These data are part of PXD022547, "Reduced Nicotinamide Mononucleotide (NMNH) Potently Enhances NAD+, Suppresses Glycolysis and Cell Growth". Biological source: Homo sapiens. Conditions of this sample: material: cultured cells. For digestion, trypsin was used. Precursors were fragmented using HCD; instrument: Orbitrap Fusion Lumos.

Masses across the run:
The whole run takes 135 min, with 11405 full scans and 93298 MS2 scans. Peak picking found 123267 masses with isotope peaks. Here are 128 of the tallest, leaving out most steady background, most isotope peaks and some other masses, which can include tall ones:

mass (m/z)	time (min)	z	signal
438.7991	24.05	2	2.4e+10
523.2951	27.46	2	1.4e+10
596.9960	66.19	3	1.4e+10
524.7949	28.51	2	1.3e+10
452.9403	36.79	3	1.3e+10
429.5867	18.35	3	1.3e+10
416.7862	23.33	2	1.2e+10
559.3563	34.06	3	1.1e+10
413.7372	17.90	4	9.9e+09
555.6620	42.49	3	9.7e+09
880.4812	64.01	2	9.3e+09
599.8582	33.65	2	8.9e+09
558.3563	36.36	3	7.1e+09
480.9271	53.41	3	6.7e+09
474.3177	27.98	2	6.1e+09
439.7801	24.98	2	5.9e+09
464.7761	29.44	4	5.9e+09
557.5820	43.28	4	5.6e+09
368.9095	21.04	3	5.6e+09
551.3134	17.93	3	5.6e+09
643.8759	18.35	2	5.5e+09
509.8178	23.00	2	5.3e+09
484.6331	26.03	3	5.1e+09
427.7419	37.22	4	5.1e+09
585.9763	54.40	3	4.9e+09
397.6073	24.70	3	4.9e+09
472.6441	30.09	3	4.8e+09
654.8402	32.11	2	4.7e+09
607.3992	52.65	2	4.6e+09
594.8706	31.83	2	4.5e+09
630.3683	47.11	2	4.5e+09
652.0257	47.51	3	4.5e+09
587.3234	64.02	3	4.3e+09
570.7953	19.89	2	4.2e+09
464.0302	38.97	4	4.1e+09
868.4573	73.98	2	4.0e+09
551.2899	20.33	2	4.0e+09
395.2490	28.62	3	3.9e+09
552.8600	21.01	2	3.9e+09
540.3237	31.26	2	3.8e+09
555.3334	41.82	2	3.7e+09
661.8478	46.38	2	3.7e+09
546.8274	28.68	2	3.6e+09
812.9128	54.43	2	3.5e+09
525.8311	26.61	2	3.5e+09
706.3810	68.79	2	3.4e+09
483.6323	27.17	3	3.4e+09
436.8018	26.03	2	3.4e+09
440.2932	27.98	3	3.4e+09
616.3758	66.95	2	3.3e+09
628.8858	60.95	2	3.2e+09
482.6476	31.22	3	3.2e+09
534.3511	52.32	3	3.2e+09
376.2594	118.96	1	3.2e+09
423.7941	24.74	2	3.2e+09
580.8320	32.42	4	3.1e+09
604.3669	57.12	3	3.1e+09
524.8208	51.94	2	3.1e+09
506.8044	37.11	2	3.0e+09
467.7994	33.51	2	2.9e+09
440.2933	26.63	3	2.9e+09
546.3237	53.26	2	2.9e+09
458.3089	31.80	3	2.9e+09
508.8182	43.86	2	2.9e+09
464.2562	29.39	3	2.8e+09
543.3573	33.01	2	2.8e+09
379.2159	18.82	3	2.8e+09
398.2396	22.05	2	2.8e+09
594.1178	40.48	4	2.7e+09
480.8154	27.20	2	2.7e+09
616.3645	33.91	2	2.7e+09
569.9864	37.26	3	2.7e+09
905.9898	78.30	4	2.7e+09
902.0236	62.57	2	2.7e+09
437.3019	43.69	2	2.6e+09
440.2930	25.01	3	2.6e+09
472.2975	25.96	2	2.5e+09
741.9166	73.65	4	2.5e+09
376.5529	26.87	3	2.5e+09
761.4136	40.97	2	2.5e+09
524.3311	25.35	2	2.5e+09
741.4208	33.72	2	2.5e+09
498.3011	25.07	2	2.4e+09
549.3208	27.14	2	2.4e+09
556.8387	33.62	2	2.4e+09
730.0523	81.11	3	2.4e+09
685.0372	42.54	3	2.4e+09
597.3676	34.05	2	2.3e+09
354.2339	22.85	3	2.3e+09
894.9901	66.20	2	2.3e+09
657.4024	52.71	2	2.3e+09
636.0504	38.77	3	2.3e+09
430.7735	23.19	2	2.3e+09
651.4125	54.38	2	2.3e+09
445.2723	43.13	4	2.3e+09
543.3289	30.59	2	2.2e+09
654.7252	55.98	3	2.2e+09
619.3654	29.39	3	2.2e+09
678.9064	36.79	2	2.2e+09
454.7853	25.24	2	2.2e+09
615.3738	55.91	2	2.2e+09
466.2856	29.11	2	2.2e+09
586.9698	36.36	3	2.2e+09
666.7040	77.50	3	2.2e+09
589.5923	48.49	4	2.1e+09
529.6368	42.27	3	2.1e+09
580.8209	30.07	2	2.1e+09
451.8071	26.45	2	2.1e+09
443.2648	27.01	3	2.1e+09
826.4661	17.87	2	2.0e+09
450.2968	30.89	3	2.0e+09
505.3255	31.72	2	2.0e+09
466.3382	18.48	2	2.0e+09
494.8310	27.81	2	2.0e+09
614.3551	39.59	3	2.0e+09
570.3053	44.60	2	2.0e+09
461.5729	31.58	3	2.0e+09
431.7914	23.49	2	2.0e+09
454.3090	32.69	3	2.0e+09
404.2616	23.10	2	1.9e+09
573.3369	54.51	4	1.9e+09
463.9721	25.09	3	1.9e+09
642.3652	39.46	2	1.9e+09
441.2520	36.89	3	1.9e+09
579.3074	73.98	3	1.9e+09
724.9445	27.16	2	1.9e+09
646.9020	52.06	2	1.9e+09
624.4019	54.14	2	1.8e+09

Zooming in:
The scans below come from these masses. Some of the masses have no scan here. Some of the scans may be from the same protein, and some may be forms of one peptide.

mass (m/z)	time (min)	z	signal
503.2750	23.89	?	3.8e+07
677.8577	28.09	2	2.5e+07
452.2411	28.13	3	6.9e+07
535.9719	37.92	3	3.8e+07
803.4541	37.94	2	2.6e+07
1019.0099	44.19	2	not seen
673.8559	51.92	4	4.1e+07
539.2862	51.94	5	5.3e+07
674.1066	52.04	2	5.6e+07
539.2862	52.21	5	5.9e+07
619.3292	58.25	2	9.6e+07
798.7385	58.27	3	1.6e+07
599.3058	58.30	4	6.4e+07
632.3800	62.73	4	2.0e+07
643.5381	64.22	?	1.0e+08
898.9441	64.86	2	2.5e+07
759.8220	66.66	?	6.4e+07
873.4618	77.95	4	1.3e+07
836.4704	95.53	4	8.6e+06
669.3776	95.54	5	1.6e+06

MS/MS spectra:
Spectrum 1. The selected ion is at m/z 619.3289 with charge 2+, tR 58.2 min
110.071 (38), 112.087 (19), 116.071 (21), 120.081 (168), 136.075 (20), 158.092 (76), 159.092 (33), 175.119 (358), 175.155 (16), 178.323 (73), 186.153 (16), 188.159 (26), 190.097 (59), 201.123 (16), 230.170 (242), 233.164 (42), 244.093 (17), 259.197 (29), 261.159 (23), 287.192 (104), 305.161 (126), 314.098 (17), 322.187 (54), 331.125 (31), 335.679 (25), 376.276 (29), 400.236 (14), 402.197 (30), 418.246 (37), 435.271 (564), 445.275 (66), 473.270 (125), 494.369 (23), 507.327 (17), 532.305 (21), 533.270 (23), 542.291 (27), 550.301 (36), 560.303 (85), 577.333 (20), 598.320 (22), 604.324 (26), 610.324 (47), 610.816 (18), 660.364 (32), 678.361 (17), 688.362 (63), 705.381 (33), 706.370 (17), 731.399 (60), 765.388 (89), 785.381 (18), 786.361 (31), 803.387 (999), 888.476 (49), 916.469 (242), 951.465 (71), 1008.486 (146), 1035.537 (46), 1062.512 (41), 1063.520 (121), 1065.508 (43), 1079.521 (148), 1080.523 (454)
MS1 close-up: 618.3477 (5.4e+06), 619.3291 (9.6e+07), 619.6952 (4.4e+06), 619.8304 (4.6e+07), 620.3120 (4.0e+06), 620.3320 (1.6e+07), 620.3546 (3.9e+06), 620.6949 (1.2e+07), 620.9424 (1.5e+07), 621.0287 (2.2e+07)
Candidate: [TMT6plex]-GWSQDLFR (0.99)
From: NADH dehydrogenase [ubiquinone] 1 alpha subcomplex assembly factor 2 (NDUFAF2, Q8N183)
Identified fragments: 803.387 b5; 435.271 y3; 175.119 y1; 230.170 intact tag; 916.469 b6; 120.081 imm. F; 305.161 y2-NH3; 473.270 b2; 287.192 b1; 765.388 y6; 560.303 b3; 158.092 y1-NH3; 951.465 y7; 445.275 a2; 688.362 b4; 322.187 y2; 888.476 a6; 610.324 p-H2O^2+; 233.164 internal LF-CO; 418.246 y3-NH3; 550.301 y4; 159.092 imm. W; 660.364 a4; 331.125 internal SQD; 786.361 b5-NH3; 259.197 a1; 542.291 b3-H2O; 261.159 internal LF; 533.270 y4-NH3; 532.305 a3; 112.087 imm. R-NH3; 610.816 p-NH3^2+; 785.381 b5-H2O; 244.093 internal QD; 678.361 y5

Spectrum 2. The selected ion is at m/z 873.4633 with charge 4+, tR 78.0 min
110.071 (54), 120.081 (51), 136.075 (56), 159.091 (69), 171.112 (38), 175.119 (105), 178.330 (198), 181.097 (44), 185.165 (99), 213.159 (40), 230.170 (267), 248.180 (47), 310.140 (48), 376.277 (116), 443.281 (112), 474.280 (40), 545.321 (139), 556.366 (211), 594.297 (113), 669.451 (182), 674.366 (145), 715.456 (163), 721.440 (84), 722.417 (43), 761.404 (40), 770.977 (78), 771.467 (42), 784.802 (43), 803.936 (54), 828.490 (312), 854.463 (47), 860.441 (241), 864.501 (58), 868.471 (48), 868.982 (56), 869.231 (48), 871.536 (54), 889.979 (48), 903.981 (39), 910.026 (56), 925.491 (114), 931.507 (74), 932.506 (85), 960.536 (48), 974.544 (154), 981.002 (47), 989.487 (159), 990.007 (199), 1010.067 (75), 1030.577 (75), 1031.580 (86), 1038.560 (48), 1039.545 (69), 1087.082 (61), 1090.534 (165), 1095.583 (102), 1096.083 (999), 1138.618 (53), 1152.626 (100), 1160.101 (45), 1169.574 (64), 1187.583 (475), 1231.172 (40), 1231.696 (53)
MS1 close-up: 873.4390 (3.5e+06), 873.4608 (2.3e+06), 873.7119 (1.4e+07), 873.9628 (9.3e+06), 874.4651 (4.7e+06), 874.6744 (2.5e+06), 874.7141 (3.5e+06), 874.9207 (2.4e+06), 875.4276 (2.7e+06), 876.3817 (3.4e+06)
Candidate: IVEAANK[TMT6plex]K[TMT6plex]EVDYEAGDIPTEWEAWIR (0.99)
From: NADH dehydrogenase [ubiquinone] 1 alpha subcomplex assembly factor 2 (NDUFAF2, Q8N183)
Identified fragments: 1096.083 b16^2+; 1187.583 y9; 828.490 b11^2+; 230.170 intact tag; 860.441 y6; 1090.534 y8; 989.487 y7; 974.544 b13^2+; 674.366 y5; 545.321 y4; 594.297 y9^2+; 175.119 y1; 1152.626 b17^2+; 185.165 a2; 721.440 b9^2+; 770.977 b10^2+; 1010.067 b14^2+; 159.091 imm. W; 1169.574 y9-H2O; 1087.082 b16-H2O^2+; 910.026 b12^2+; 136.075 imm. Y; 1038.560 b15^2+; 474.280 y3; 213.159 b2

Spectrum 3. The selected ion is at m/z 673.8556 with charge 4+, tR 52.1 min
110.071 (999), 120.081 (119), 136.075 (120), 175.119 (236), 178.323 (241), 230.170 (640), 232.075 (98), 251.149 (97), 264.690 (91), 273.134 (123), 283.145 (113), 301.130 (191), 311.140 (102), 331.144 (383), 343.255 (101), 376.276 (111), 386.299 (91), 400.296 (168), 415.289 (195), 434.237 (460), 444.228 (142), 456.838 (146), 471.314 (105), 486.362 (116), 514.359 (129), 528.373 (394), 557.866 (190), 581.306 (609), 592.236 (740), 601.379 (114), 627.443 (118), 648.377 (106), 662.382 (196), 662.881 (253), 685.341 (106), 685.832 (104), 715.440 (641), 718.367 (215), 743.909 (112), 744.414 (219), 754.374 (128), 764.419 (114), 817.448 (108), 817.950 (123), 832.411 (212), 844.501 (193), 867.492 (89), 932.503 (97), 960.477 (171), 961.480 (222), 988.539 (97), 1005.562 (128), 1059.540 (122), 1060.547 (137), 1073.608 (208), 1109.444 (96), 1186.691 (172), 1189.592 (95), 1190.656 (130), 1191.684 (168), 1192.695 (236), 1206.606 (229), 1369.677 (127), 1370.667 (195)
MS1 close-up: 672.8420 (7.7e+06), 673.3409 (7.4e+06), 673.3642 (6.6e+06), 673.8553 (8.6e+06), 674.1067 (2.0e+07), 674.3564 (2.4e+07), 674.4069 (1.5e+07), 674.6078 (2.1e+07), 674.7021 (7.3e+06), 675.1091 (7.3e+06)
Candidate: IGK[TMT6plex]VTSEELHYFVQNHFTSAR (0.99)
From: Cytochrome b-c1 complex subunit 2, mitochondrial (UQCRC2, P22695)
Identified fragments: 110.071 imm. H; 230.170 intact tag; 581.306 y5; 434.237 y4; 528.373 b3; 662.881 b10^2+ isotope; 175.119 y1; 1206.606 y10; 718.367 y6; 832.411 y7; 1073.608 b8; 662.382 b10^2+; 415.289 internal GK[TMT6plex]; 301.130 internal HY; 1186.691 b9; 960.477 y8; 1060.547 y9 isotope; 514.359 internal GK[TMT6plex]V; 1369.677 y11; 273.134 internal HY-CO; 817.950 b12^2+ isotope; 1059.540 y9; 136.075 imm. Y; 120.081 imm. F; 627.443 b4; 283.145 internal YF-CO; 743.909 b11^2+; 817.448 b12^2+; 685.341 y11^2+; 311.140 internal YF; 251.149 internal LH; 1189.592 y10-NH3; 264.690 b3^2+

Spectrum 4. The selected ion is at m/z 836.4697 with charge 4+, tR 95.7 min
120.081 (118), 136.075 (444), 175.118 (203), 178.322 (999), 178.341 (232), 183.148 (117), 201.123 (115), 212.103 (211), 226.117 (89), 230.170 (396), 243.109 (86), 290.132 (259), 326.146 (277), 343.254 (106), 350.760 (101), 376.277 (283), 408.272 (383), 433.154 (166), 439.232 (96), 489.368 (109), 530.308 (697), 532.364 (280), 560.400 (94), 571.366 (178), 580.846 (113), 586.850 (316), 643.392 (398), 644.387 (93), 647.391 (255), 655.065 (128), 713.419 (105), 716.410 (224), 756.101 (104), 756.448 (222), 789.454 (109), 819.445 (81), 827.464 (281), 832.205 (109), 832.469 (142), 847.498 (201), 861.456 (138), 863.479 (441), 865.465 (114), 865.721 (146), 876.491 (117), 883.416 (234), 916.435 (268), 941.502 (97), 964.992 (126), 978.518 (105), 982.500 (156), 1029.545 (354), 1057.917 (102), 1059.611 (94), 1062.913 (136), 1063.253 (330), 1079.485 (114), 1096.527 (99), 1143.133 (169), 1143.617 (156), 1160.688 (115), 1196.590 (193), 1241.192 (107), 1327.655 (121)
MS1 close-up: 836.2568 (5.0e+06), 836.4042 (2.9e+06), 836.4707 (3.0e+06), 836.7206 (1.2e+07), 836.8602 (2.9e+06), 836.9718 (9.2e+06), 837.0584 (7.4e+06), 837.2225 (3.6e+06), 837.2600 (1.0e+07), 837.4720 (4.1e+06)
Candidate: [TMT6plex]-LK[TMT6plex]DEDLLPSK[TMT6plex]YFEVDFPMIVTR (0.99)
From: Leucine carboxyl methyltransferase 1 (LCMT1, Q9UIC8)
Identified fragments: 530.308 b5^2+; 136.075 imm. Y; 863.479 y7; 643.392 b7^2+; 230.170 intact tag; 408.272 b3^2+; 1029.545 y15^2+; 586.850 b6^2+; 827.464 b15^3+; 716.410 y6; 175.118 y1; 120.081 imm. F; 876.491 b16^3+; 832.205 p-NH3^4+; 343.254 b1; 978.518 y8; 756.101 b13^3+; 350.760 b2^2+; 1059.611 b5

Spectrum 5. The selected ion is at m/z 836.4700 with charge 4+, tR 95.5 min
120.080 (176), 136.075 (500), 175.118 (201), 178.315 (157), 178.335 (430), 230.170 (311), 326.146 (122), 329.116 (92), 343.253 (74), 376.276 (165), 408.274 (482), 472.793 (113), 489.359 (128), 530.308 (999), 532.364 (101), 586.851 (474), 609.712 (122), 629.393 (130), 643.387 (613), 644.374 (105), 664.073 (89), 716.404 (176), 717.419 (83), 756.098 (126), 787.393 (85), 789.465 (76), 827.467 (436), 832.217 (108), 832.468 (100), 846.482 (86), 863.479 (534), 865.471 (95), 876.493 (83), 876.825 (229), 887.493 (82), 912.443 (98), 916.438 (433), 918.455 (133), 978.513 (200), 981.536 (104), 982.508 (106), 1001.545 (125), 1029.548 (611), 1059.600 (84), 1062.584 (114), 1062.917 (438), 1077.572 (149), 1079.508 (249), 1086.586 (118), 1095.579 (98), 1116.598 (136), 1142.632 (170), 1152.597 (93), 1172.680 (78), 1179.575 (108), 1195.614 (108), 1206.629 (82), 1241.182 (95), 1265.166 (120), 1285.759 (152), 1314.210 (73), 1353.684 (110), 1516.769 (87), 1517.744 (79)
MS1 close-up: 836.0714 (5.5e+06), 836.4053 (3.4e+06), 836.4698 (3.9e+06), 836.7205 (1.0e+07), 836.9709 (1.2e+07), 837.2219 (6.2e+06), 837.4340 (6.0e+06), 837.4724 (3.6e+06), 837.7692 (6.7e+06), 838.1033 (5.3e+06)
Same precursor as scan 4 and at about the same time. The peaks in common include that scan's b13^3+, b15^3+, b16^3+, y1, y6, y7, y8 and y15^2+.
Candidate: [TMT6plex]-LK[TMT6plex]DEDLLPSK[TMT6plex]YFEVDFPMIVTR (0.99)
From: Leucine carboxyl methyltransferase 1 (LCMT1, Q9UIC8)
Identified fragments: 530.308 b5^2+; 643.387 b7^2+; 1029.548 y15^2+; 863.479 y7; 136.075 imm. Y; 408.274 b3^2+; 586.851 b6^2+; 827.467 b15^3+; 230.170 intact tag; 876.825 b16^3+ isotope; 175.118 y1; 978.513 y8; 120.080 imm. F; 716.404 y6; 1142.632 y17^2+; 1285.759 b7; 1077.572 y9; 756.098 b13^3+; 609.712 b10^3+; 472.793 b4^2+; 1353.684 y11; 832.217 p-NH3^4+; 832.468 p-NH3^4+ isotope; 664.073 b11^3+; 1516.769 y12; 1059.600 b5; 876.493 b16^3+; 1206.629 y10; 1172.680 b6; 343.253 b1; 1314.210 b16^2+

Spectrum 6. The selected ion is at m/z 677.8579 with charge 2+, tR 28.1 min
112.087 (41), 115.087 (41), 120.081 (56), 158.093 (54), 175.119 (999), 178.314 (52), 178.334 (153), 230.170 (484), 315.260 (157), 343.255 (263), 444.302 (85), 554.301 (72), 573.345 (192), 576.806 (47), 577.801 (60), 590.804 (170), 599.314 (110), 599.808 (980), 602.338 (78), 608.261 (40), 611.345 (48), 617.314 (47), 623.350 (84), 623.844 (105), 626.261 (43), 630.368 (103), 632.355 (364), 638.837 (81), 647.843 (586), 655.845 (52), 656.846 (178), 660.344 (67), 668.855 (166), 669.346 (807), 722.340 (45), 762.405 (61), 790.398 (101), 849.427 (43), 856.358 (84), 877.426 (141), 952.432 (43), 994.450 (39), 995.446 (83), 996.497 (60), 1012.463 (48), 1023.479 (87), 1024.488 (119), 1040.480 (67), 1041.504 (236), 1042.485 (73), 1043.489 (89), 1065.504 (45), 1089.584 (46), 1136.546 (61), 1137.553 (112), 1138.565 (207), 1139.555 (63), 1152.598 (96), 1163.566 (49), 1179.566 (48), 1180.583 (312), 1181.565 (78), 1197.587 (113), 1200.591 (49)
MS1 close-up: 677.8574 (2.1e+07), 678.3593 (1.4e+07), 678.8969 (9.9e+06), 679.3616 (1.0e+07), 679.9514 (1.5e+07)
Candidate: [TMT6plex]-LTEGC[Carbamidomethyl]SFRR (0.99)
From: Small ribosomal subunit protein eS27 (RPS27, P42677) (or a close relative)
Identified fragments: 175.119 y1; 669.346 p-NH3^2+; 230.170 intact tag; 343.255 b1; 573.345 b3; 590.804 b8^2+; 668.855 p-H2O^2+; 315.260 a1; 877.426 b6; 630.368 b4; 790.398 b5; 444.302 b2; 995.446 y8-NH3; 762.405 a5; 120.081 imm. F; 158.093 y1-NH3; 1163.566 b8-NH3; 1012.463 y8; 112.087 imm. R-NH3; 994.450 y8-H2O

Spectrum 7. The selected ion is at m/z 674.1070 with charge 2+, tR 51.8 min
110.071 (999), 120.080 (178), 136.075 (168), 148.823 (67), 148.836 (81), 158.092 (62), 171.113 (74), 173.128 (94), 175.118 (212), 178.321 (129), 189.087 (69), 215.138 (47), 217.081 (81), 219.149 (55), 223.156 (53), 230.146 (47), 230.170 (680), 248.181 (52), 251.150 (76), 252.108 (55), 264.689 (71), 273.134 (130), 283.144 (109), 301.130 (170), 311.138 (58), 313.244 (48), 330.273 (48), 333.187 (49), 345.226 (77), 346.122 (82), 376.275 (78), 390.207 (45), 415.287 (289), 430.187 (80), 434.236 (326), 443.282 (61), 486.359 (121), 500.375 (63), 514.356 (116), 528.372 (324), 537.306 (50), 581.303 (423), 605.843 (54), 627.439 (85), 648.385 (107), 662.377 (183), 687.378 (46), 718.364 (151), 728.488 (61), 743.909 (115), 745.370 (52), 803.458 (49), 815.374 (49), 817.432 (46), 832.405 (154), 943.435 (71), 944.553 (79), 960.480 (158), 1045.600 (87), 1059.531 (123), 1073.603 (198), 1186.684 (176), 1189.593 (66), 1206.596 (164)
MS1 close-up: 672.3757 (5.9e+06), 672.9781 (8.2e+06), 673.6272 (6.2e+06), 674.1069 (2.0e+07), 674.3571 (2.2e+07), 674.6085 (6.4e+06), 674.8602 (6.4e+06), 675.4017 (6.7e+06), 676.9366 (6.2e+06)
Candidate: unidentified

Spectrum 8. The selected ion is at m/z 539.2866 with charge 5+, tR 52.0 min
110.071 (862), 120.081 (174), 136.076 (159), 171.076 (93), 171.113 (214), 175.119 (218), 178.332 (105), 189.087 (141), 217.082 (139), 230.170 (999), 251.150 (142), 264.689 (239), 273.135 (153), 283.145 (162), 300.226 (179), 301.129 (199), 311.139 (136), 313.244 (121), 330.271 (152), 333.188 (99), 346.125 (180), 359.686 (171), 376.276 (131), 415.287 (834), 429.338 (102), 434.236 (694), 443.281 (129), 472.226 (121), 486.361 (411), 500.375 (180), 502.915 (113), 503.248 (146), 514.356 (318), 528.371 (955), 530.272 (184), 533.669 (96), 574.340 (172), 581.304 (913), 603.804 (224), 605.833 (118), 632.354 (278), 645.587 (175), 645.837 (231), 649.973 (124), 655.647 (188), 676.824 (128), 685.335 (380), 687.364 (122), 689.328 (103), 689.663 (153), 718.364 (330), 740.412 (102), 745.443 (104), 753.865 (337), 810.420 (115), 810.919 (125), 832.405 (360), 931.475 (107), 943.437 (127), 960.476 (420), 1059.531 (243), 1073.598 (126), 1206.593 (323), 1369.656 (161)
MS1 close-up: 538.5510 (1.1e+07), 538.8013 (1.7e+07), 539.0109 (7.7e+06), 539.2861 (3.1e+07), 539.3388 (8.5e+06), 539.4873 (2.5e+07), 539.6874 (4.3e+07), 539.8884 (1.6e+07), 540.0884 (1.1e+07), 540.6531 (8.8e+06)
The same neutral mass as scan 3, in a different charge state and at about the same time. Shared peaks include that scan's y4, y5, y6, y7, y9, y10, y11 and y11^2+.
Candidate: IGK[TMT6plex]VTSEELHYFVQNHFTSAR (0.99)
From: Cytochrome b-c1 complex subunit 2, mitochondrial (UQCRC2, P22695)
Identified fragments: 230.170 intact tag; 528.371 b3; 581.304 y5; 110.071 imm. H; 415.287 internal GK[TMT6plex]; 434.236 y4; 685.335 y11^2+; 832.405 y7; 753.865 y12^2+; 718.364 y6; 1206.593 y10; 514.356 internal GK[TMT6plex]V; 1059.531 y9; 264.689 b3^2+; 603.804 y10^2+; 175.119 y1; 171.113 b2; 301.129 internal HY; 655.647 y16^3+; 530.272 y9^2+; 346.125 internal SEE; 500.375 a3; 120.081 imm. F; 359.686 y6^2+; 283.145 internal YF-CO; 1369.656 y11; 136.076 imm. Y; 689.663 y17^3+ isotope; 273.135 internal HY-CO; 503.248 y12^3+ isotope; 251.150 internal LH; 189.087 internal TS; 217.082 internal SE; 311.139 internal YF; 676.824 y11-NH3^2+; 943.437 y8-NH3; 1073.598 b8; 472.226 y8-NH3^2+; 502.915 y12^3+; 689.328 y17^3+; 333.188 y3; 171.076 internal TS-H2O

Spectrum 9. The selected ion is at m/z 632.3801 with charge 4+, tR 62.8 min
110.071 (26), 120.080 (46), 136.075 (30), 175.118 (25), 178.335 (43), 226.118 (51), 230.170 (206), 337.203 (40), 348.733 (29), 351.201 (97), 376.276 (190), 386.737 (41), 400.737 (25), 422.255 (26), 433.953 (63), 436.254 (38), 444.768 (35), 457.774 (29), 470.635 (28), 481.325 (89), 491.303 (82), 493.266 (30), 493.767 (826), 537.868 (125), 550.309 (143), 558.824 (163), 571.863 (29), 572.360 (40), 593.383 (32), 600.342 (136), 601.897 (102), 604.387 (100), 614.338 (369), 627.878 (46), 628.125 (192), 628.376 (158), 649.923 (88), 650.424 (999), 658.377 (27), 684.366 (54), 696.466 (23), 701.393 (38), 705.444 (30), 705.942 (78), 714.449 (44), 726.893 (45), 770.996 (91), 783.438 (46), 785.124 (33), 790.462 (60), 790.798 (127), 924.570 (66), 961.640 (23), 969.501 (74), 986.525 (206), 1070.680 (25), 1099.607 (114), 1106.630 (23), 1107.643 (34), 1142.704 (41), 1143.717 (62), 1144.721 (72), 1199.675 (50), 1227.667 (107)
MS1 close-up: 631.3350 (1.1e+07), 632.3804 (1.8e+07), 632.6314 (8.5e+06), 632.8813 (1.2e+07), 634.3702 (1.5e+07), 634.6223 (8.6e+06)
Candidate: [TMT6plex]-RWEVADLQPQLK[TMT6plex]IDK[TMT6plex] (0.99)
From: Cytochrome b-c1 complex subunit 2, mitochondrial (UQCRC2, P22695)
Identified fragments: 650.424 y7^2+; 493.767 b6^2+; 614.338 b8^2+; 230.170 intact tag; 986.525 b6; 628.125 p-NH3^4+; 376.276 y1; 628.376 p-NH3^4+ isotope; 550.309 b7^2+; 537.868 y5^2+; 1099.607 b7; 1227.667 b8; 601.897 y6^2+; 604.387 y3; 351.201 b3^2+; 770.996 y9^2+; 481.325 y4^2+; 491.303 y2; 705.942 y8-NH3^2+; 969.501 b6-NH3; 924.570 internal PQLK[TMT6plex]ID; 433.953 y7^3+; 684.366 b3-NH3; 226.118 internal QP; 1199.675 a8; 627.878 p-H2O^4+; 783.438 b11^2+; 726.893 b10^2+; 714.449 y8^2+; 436.254 b5^2+; 701.393 b3; 593.383 y6-NH3^2+; 705.444 y8-H2O^2+; 400.737 b4^2+; 961.640 y4

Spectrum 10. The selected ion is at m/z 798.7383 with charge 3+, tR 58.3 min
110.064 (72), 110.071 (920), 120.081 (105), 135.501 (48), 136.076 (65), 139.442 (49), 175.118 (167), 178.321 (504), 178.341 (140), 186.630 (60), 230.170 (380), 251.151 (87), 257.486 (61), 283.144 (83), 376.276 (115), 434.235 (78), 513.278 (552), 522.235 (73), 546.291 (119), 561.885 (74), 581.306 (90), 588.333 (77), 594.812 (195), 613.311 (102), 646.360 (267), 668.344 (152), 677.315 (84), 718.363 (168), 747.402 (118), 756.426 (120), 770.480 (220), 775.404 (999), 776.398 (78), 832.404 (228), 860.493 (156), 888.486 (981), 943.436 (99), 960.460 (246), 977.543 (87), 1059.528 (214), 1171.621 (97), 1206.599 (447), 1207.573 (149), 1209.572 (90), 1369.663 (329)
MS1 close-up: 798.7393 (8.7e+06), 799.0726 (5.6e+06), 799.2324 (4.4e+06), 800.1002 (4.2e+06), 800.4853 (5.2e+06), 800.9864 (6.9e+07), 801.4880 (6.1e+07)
Against scan 3, the neutral mass is about 298.20 Da lighter. The peaks in common include scan 3's y4, y5, y6, y7, y8, y9, y10 and y11. Moved by the same mass, divided by the ion's charge: that scan's b8 to 775.404 (b5 here), b9 to 888.486 (b6 here), b10^2+ to 513.278 (b7^2+ here), b11^2+ to 594.812 (b8^2+ here), b12^2+ to 668.344 (b9^2+ here).
Candidate: [TMT6plex]-VTSEELHYFVQNHFTSAR (0.99)
From: Cytochrome b-c1 complex subunit 2, mitochondrial (UQCRC2, P22695)
Identified fragments: 775.404 b5; 888.486 b6; 110.071 imm. H; 513.278 b7^2+; 1206.599 y10; 230.170 intact tag; 1369.663 y11; 646.360 b4; 960.460 y8; 832.404 y7; 1059.528 y9; 594.812 b8^2+; 718.363 y6; 175.118 y1; 860.493 a6; 668.344 b9^2+; 120.081 imm. F; 943.436 y8-NH3; 581.306 y5; 251.151 internal LH; 434.235 y4; 136.076 imm. Y

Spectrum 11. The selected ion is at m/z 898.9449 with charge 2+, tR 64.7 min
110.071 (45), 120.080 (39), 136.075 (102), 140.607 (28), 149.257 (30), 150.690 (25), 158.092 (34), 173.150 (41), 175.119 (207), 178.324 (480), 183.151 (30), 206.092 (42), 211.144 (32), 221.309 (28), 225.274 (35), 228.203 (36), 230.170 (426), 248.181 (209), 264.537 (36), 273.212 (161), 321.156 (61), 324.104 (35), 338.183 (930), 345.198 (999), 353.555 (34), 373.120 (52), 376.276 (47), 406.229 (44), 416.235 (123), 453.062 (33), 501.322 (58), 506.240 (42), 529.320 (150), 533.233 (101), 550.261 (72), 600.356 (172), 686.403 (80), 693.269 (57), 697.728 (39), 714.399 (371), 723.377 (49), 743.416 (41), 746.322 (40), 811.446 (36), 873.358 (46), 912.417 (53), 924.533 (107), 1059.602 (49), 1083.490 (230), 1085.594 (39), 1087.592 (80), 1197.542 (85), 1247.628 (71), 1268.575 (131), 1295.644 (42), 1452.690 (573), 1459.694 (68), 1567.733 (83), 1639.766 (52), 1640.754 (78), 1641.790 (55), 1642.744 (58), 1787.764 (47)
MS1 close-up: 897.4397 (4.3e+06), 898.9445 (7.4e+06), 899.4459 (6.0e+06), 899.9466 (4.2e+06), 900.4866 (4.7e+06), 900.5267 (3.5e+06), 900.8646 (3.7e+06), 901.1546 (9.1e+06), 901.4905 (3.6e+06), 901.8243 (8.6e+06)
Candidate: [TMT6plex]-N[Deamidated]ALANPLYC[Carbamidomethyl]PDYR (0.99)
From: Cytochrome b-c1 complex subunit 2, mitochondrial (UQCRC2, P22695)
Identified fragments: 345.198 b1; 338.183 y2; 1452.690 y12; 230.170 intact tag; 714.399 b5; 1083.490 y8; 175.119 y1; 600.356 b4; 529.320 b3; 1268.575 y10; 416.235 b2; 924.533 b7; 136.075 imm. Y; 533.233 y4-NH3; 1197.542 y9; 686.403 a5; 1087.592 b8; 550.261 y4; 1247.628 b9; 1459.694 b11; 321.156 y2-NH3; 501.322 a3; 693.269 y5-NH3; 373.120 internal C[Carbamidomethyl]PD; 1059.602 a8; 873.358 y6; 746.322 internal PLYC[Carbamidomethyl]PD; 811.446 b6; 158.092 y1-NH3; 211.144 internal PL; 183.151 internal PL-CO

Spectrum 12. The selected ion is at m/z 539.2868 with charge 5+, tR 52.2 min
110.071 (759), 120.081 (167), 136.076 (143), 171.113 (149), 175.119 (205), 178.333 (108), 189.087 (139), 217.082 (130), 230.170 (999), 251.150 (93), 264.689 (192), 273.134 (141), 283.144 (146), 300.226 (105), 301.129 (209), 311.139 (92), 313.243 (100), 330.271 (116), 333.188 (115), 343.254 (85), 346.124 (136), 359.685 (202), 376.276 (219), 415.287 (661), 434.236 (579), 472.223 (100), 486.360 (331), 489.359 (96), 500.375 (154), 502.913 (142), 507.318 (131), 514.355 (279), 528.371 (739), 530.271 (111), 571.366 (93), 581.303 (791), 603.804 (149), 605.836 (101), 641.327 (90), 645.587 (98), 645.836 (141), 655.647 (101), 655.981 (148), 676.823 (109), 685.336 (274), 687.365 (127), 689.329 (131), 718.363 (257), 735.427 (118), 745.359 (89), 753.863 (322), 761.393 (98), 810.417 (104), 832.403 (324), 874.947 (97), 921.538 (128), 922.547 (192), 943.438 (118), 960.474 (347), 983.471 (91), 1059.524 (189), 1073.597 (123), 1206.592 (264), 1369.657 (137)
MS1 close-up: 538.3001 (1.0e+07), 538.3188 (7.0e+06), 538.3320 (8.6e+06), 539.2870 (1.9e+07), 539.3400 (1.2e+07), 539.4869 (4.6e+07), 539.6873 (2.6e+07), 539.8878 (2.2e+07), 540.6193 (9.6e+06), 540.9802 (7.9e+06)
The same precursor as scan 8 and at about the same time. Recurring here: scan 8's y10, y10^2+, y11, y11^2+, y12^2+, y12^3+, y16^3+ and y17^3+.
Candidate: IGK[TMT6plex]VTSEELHYFVQNHFTSAR (0.99)
From: Cytochrome b-c1 complex subunit 2, mitochondrial (UQCRC2, P22695)
Identified fragments: 230.170 intact tag; 581.303 y5; 110.071 imm. H; 528.371 b3; 415.287 internal GK[TMT6plex]; 434.236 y4; 832.403 y7; 753.863 y12^2+; 514.355 internal GK[TMT6plex]V; 685.336 y11^2+; 1206.592 y10; 718.363 y6; 301.129 internal HY; 175.119 y1; 359.685 y6^2+; 264.689 b3^2+; 1059.524 y9; 120.081 imm. F; 500.375 a3; 603.804 y10^2+; 171.113 b2; 655.981 y16^3+ isotope; 283.144 internal YF-CO; 136.076 imm. Y; 502.913 y12^3+; 273.134 internal HY-CO; 189.087 internal TS; 1369.657 y11; 346.124 internal SEE; 689.329 y17^3+; 217.082 internal SE; 1073.597 b8; 943.438 y8-NH3; 333.188 y3; 530.271 y9^2+; 676.823 y11-NH3^2+; 655.647 y16^3+; 472.223 y8-NH3^2+; 251.150 internal LH; 311.139 internal YF; 745.359 y12-NH3^2+

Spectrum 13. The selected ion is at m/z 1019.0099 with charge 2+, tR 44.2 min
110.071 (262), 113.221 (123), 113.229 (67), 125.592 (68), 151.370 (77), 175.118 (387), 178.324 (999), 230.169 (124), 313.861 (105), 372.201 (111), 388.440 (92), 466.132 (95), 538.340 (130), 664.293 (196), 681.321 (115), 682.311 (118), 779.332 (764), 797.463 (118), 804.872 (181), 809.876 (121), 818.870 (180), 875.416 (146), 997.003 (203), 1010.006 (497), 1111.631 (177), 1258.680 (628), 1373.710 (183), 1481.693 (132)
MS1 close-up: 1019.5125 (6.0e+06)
Candidate: AGSRYEDFSNLGTTHLLR (0.99)
From: Cytochrome b-c1 complex subunit 2, mitochondrial (UQCRC2, P22695)
Identified fragments: 779.332 b7; 1258.680 y11; 1010.006 p-H2O^2+; 175.118 y1; 110.071 imm. H; 664.293 b6; 1373.710 y12; 818.870 b15^2+; 1111.631 y10; 875.416 b16^2+; 1481.693 b14-H2O; 538.340 y4; 809.876 b15-H2O^2+; 797.463 y7; 372.201 b4

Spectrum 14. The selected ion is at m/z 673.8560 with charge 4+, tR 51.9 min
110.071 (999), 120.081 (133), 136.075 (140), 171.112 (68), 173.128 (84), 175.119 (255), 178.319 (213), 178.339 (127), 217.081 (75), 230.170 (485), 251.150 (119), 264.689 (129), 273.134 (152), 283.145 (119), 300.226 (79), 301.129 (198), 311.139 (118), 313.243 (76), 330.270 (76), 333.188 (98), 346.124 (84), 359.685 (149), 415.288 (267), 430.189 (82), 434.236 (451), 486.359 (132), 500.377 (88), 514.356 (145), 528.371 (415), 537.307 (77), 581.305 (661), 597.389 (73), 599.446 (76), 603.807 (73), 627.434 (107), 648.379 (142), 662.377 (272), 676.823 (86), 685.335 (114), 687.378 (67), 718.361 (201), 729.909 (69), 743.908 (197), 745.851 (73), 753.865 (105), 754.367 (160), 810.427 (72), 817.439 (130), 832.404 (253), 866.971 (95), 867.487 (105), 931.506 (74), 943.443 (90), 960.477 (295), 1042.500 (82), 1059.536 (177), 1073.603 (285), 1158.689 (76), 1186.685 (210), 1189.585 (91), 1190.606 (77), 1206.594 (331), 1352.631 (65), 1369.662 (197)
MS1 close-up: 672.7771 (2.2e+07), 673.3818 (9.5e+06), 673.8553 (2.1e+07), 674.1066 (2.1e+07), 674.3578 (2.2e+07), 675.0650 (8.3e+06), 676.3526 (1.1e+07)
Same precursor as scan 3 and at about the same time. Recurring here: that scan's y4, y5, y6, y7, y9, y10, y11 and y11^2+.
Candidate: IGK[TMT6plex]VTSEELHYFVQNHFTSAR (0.99)
From: Cytochrome b-c1 complex subunit 2, mitochondrial (UQCRC2, P22695)
Identified fragments: 110.071 imm. H; 581.305 y5; 230.170 intact tag; 434.236 y4; 528.371 b3; 1206.594 y10; 1073.603 b8; 662.377 b10^2+; 415.288 internal GK[TMT6plex]; 175.119 y1; 832.404 y7; 1186.685 b9; 718.361 y6; 301.129 internal HY; 743.908 b11^2+; 1369.662 y11; 1059.536 y9; 754.367 y12^2+ isotope; 273.134 internal HY-CO; 359.685 y6^2+; 514.356 internal GK[TMT6plex]V; 136.075 imm. Y; 120.081 imm. F; 817.439 b12^2+; 264.689 b3^2+; 251.150 internal LH; 283.145 internal YF-CO; 311.139 internal YF; 685.335 y11^2+; 627.434 b4; 753.865 y12^2+; 333.188 y3; 866.971 b13^2+; 1189.585 y10-NH3; 943.443 y8-NH3; 500.377 a3; 676.823 y11-NH3^2+; 346.124 internal SEE; 1042.500 y9-NH3; 537.307 b8^2+; 599.446 a4; 1158.689 a9; 217.081 internal SE; 603.807 y10^2+; 171.112 b2; 1352.631 y11-NH3

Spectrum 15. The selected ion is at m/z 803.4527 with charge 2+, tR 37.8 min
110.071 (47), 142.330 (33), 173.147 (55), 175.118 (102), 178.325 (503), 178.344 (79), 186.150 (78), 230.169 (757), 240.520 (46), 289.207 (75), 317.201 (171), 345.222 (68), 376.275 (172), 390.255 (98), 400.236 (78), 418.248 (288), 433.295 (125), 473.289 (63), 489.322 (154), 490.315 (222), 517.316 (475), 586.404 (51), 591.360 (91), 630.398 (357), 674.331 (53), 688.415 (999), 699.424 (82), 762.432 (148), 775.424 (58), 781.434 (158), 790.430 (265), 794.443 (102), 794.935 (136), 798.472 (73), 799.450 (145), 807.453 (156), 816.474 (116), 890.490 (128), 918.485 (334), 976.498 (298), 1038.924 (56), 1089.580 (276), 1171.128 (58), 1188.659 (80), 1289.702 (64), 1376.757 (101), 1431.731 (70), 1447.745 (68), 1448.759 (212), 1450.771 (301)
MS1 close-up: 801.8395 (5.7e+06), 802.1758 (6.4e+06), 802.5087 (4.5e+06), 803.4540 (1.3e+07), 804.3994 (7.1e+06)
Candidate: [TMT6plex]-STVLC[Carbamidomethyl]QPTGGK[TMT6plex] (0.99)
From: Small ribosomal subunit protein eS27 (RPS27, P42677) (or a close relative)
Identified fragments: 688.415 y5; 230.169 intact tag; 517.316 b3; 630.398 b4; 918.485 b6; 976.498 y7; 418.248 b2; 1089.580 y8; 790.430 b5; 490.315 y3; 376.275 y1; 317.201 b1; 489.322 a3; 762.432 a5; 799.450 y6-NH3; 794.935 p-NH3^2+; 890.490 a6; 433.295 y2; 816.474 y6; 794.443 p-H2O^2+; 390.255 a2; 591.360 y4; 1188.659 y9; 400.236 b2-H2O; 289.207 a1; 798.472 y6-H2O; 1289.702 y10; 473.289 y3-NH3

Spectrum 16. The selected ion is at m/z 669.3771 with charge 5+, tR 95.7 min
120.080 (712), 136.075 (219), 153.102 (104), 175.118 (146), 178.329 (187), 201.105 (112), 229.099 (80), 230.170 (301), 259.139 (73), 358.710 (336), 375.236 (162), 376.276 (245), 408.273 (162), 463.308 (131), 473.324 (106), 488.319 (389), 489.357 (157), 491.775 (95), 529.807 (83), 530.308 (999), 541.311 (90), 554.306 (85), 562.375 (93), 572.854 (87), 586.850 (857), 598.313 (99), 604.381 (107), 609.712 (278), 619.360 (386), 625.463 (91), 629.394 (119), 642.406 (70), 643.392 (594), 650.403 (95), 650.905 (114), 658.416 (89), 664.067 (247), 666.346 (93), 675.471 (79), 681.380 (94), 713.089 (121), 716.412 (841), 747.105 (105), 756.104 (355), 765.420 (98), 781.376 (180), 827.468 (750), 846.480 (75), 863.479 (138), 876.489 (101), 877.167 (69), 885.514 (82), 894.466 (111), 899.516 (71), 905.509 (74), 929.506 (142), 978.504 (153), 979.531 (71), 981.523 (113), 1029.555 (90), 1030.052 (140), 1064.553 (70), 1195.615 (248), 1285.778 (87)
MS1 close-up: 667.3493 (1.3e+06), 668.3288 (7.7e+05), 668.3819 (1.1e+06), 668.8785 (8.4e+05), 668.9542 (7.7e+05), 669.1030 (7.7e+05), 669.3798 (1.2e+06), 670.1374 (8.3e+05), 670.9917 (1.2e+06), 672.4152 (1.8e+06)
Same neutral mass as scan 4, at another charge and at about the same time. The peaks in common include that scan's b13^3+, b15^3+, b16^3+, y1, y6, y7, y8 and y15^2+.
Candidate: [TMT6plex]-LK[TMT6plex]DEDLLPSK[TMT6plex]YFEVDFPMIVTR (0.99)
From: Leucine carboxyl methyltransferase 1 (LCMT1, Q9UIC8)
Identified fragments: 530.308 b5^2+; 586.850 b6^2+; 716.412 y6; 827.468 b15^3+; 120.080 imm. F; 643.392 b7^2+; 488.319 y4; 619.360 y5; 756.104 b13^3+; 358.710 y6^2+; 230.170 intact tag; 609.712 b10^3+; 664.067 b11^3+; 136.075 imm. Y; 375.236 y3; 408.273 b3^2+; 978.504 y8; 175.118 y1; 1030.052 y15^2+ isotope; 863.479 y7; 713.089 b12^3+; 981.523 internal PSK[TMT6plex]YFE; 201.105 internal PM-CO; 876.489 b16^3+; 1029.555 y15^2+; 1285.778 b7; 229.099 internal PM; 259.139 y2-NH3

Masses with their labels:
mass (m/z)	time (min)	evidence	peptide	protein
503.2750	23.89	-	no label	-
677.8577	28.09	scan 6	[TMT6plex]-LTEGC[Carbamidomethyl]SFRR	RPS27 (or a close relative)
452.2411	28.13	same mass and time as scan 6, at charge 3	[TMT6plex]-LTEGC[Carbamidomethyl]SFRR	RPS27 (or a close relative)
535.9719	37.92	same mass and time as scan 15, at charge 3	[TMT6plex]-STVLC[Carbamidomethyl]QPTGGK[TMT6plex]	RPS27 (or a close relative)
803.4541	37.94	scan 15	[TMT6plex]-STVLC[Carbamidomethyl]QPTGGK[TMT6plex]	RPS27 (or a close relative)
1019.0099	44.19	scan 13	AGSRYEDFSNLGTTHLLR	UQCRC2
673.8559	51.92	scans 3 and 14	IGK[TMT6plex]VTSEELHYFVQNHFTSAR	UQCRC2
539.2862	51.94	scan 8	IGK[TMT6plex]VTSEELHYFVQNHFTSAR	UQCRC2
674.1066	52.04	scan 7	no label	-
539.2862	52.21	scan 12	IGK[TMT6plex]VTSEELHYFVQNHFTSAR	UQCRC2
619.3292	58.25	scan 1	[TMT6plex]-GWSQDLFR	NDUFAF2
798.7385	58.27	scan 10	[TMT6plex]-VTSEELHYFVQNHFTSAR	UQCRC2
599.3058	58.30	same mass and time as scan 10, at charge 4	[TMT6plex]-VTSEELHYFVQNHFTSAR	UQCRC2
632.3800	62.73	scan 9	[TMT6plex]-RWEVADLQPQLK[TMT6plex]IDK[TMT6plex]	UQCRC2
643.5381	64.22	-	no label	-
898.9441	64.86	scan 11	[TMT6plex]-N[Deamidated]ALANPLYC[Carbamidomethyl]PDYR	UQCRC2
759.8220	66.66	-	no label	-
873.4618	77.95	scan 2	IVEAANK[TMT6plex]K[TMT6plex]EVDYEAGDIPTEWEAWIR	NDUFAF2
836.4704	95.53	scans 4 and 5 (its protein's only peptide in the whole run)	[TMT6plex]-LK[TMT6plex]DEDLLPSK[TMT6plex]YFEVDFPMIVTR	LCMT1 (rests on one peptide)
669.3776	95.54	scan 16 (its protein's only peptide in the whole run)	[TMT6plex]-LK[TMT6plex]DEDLLPSK[TMT6plex]YFEVDFPMIVTR	LCMT1 (rests on one peptide)

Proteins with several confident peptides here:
- Scans 1 and 2: 2 peptides of NADH dehydrogenase [ubiquinone] 1 alpha subcomplex assembly factor 2 (NDUFAF2, Q8N183). These scans cover residues 2-9 and 51-76 of its 169 residues.
- Scans 3, 8, 9, 10, 11, 12, 13 and 14: 5 peptides of Cytochrome b-c1 complex subunit 2, mitochondrial (UQCRC2, P22695). These scans cover residues 67-84, 148-162 and 184-217 of its 453 residues.
- Scans 6 and 15: 2 peptides of Small ribosomal subunit protein eS27 (RPS27, P42677). These scans cover residues 60-70 and 73-81 of its 84 residues. Each could also come from a close relative.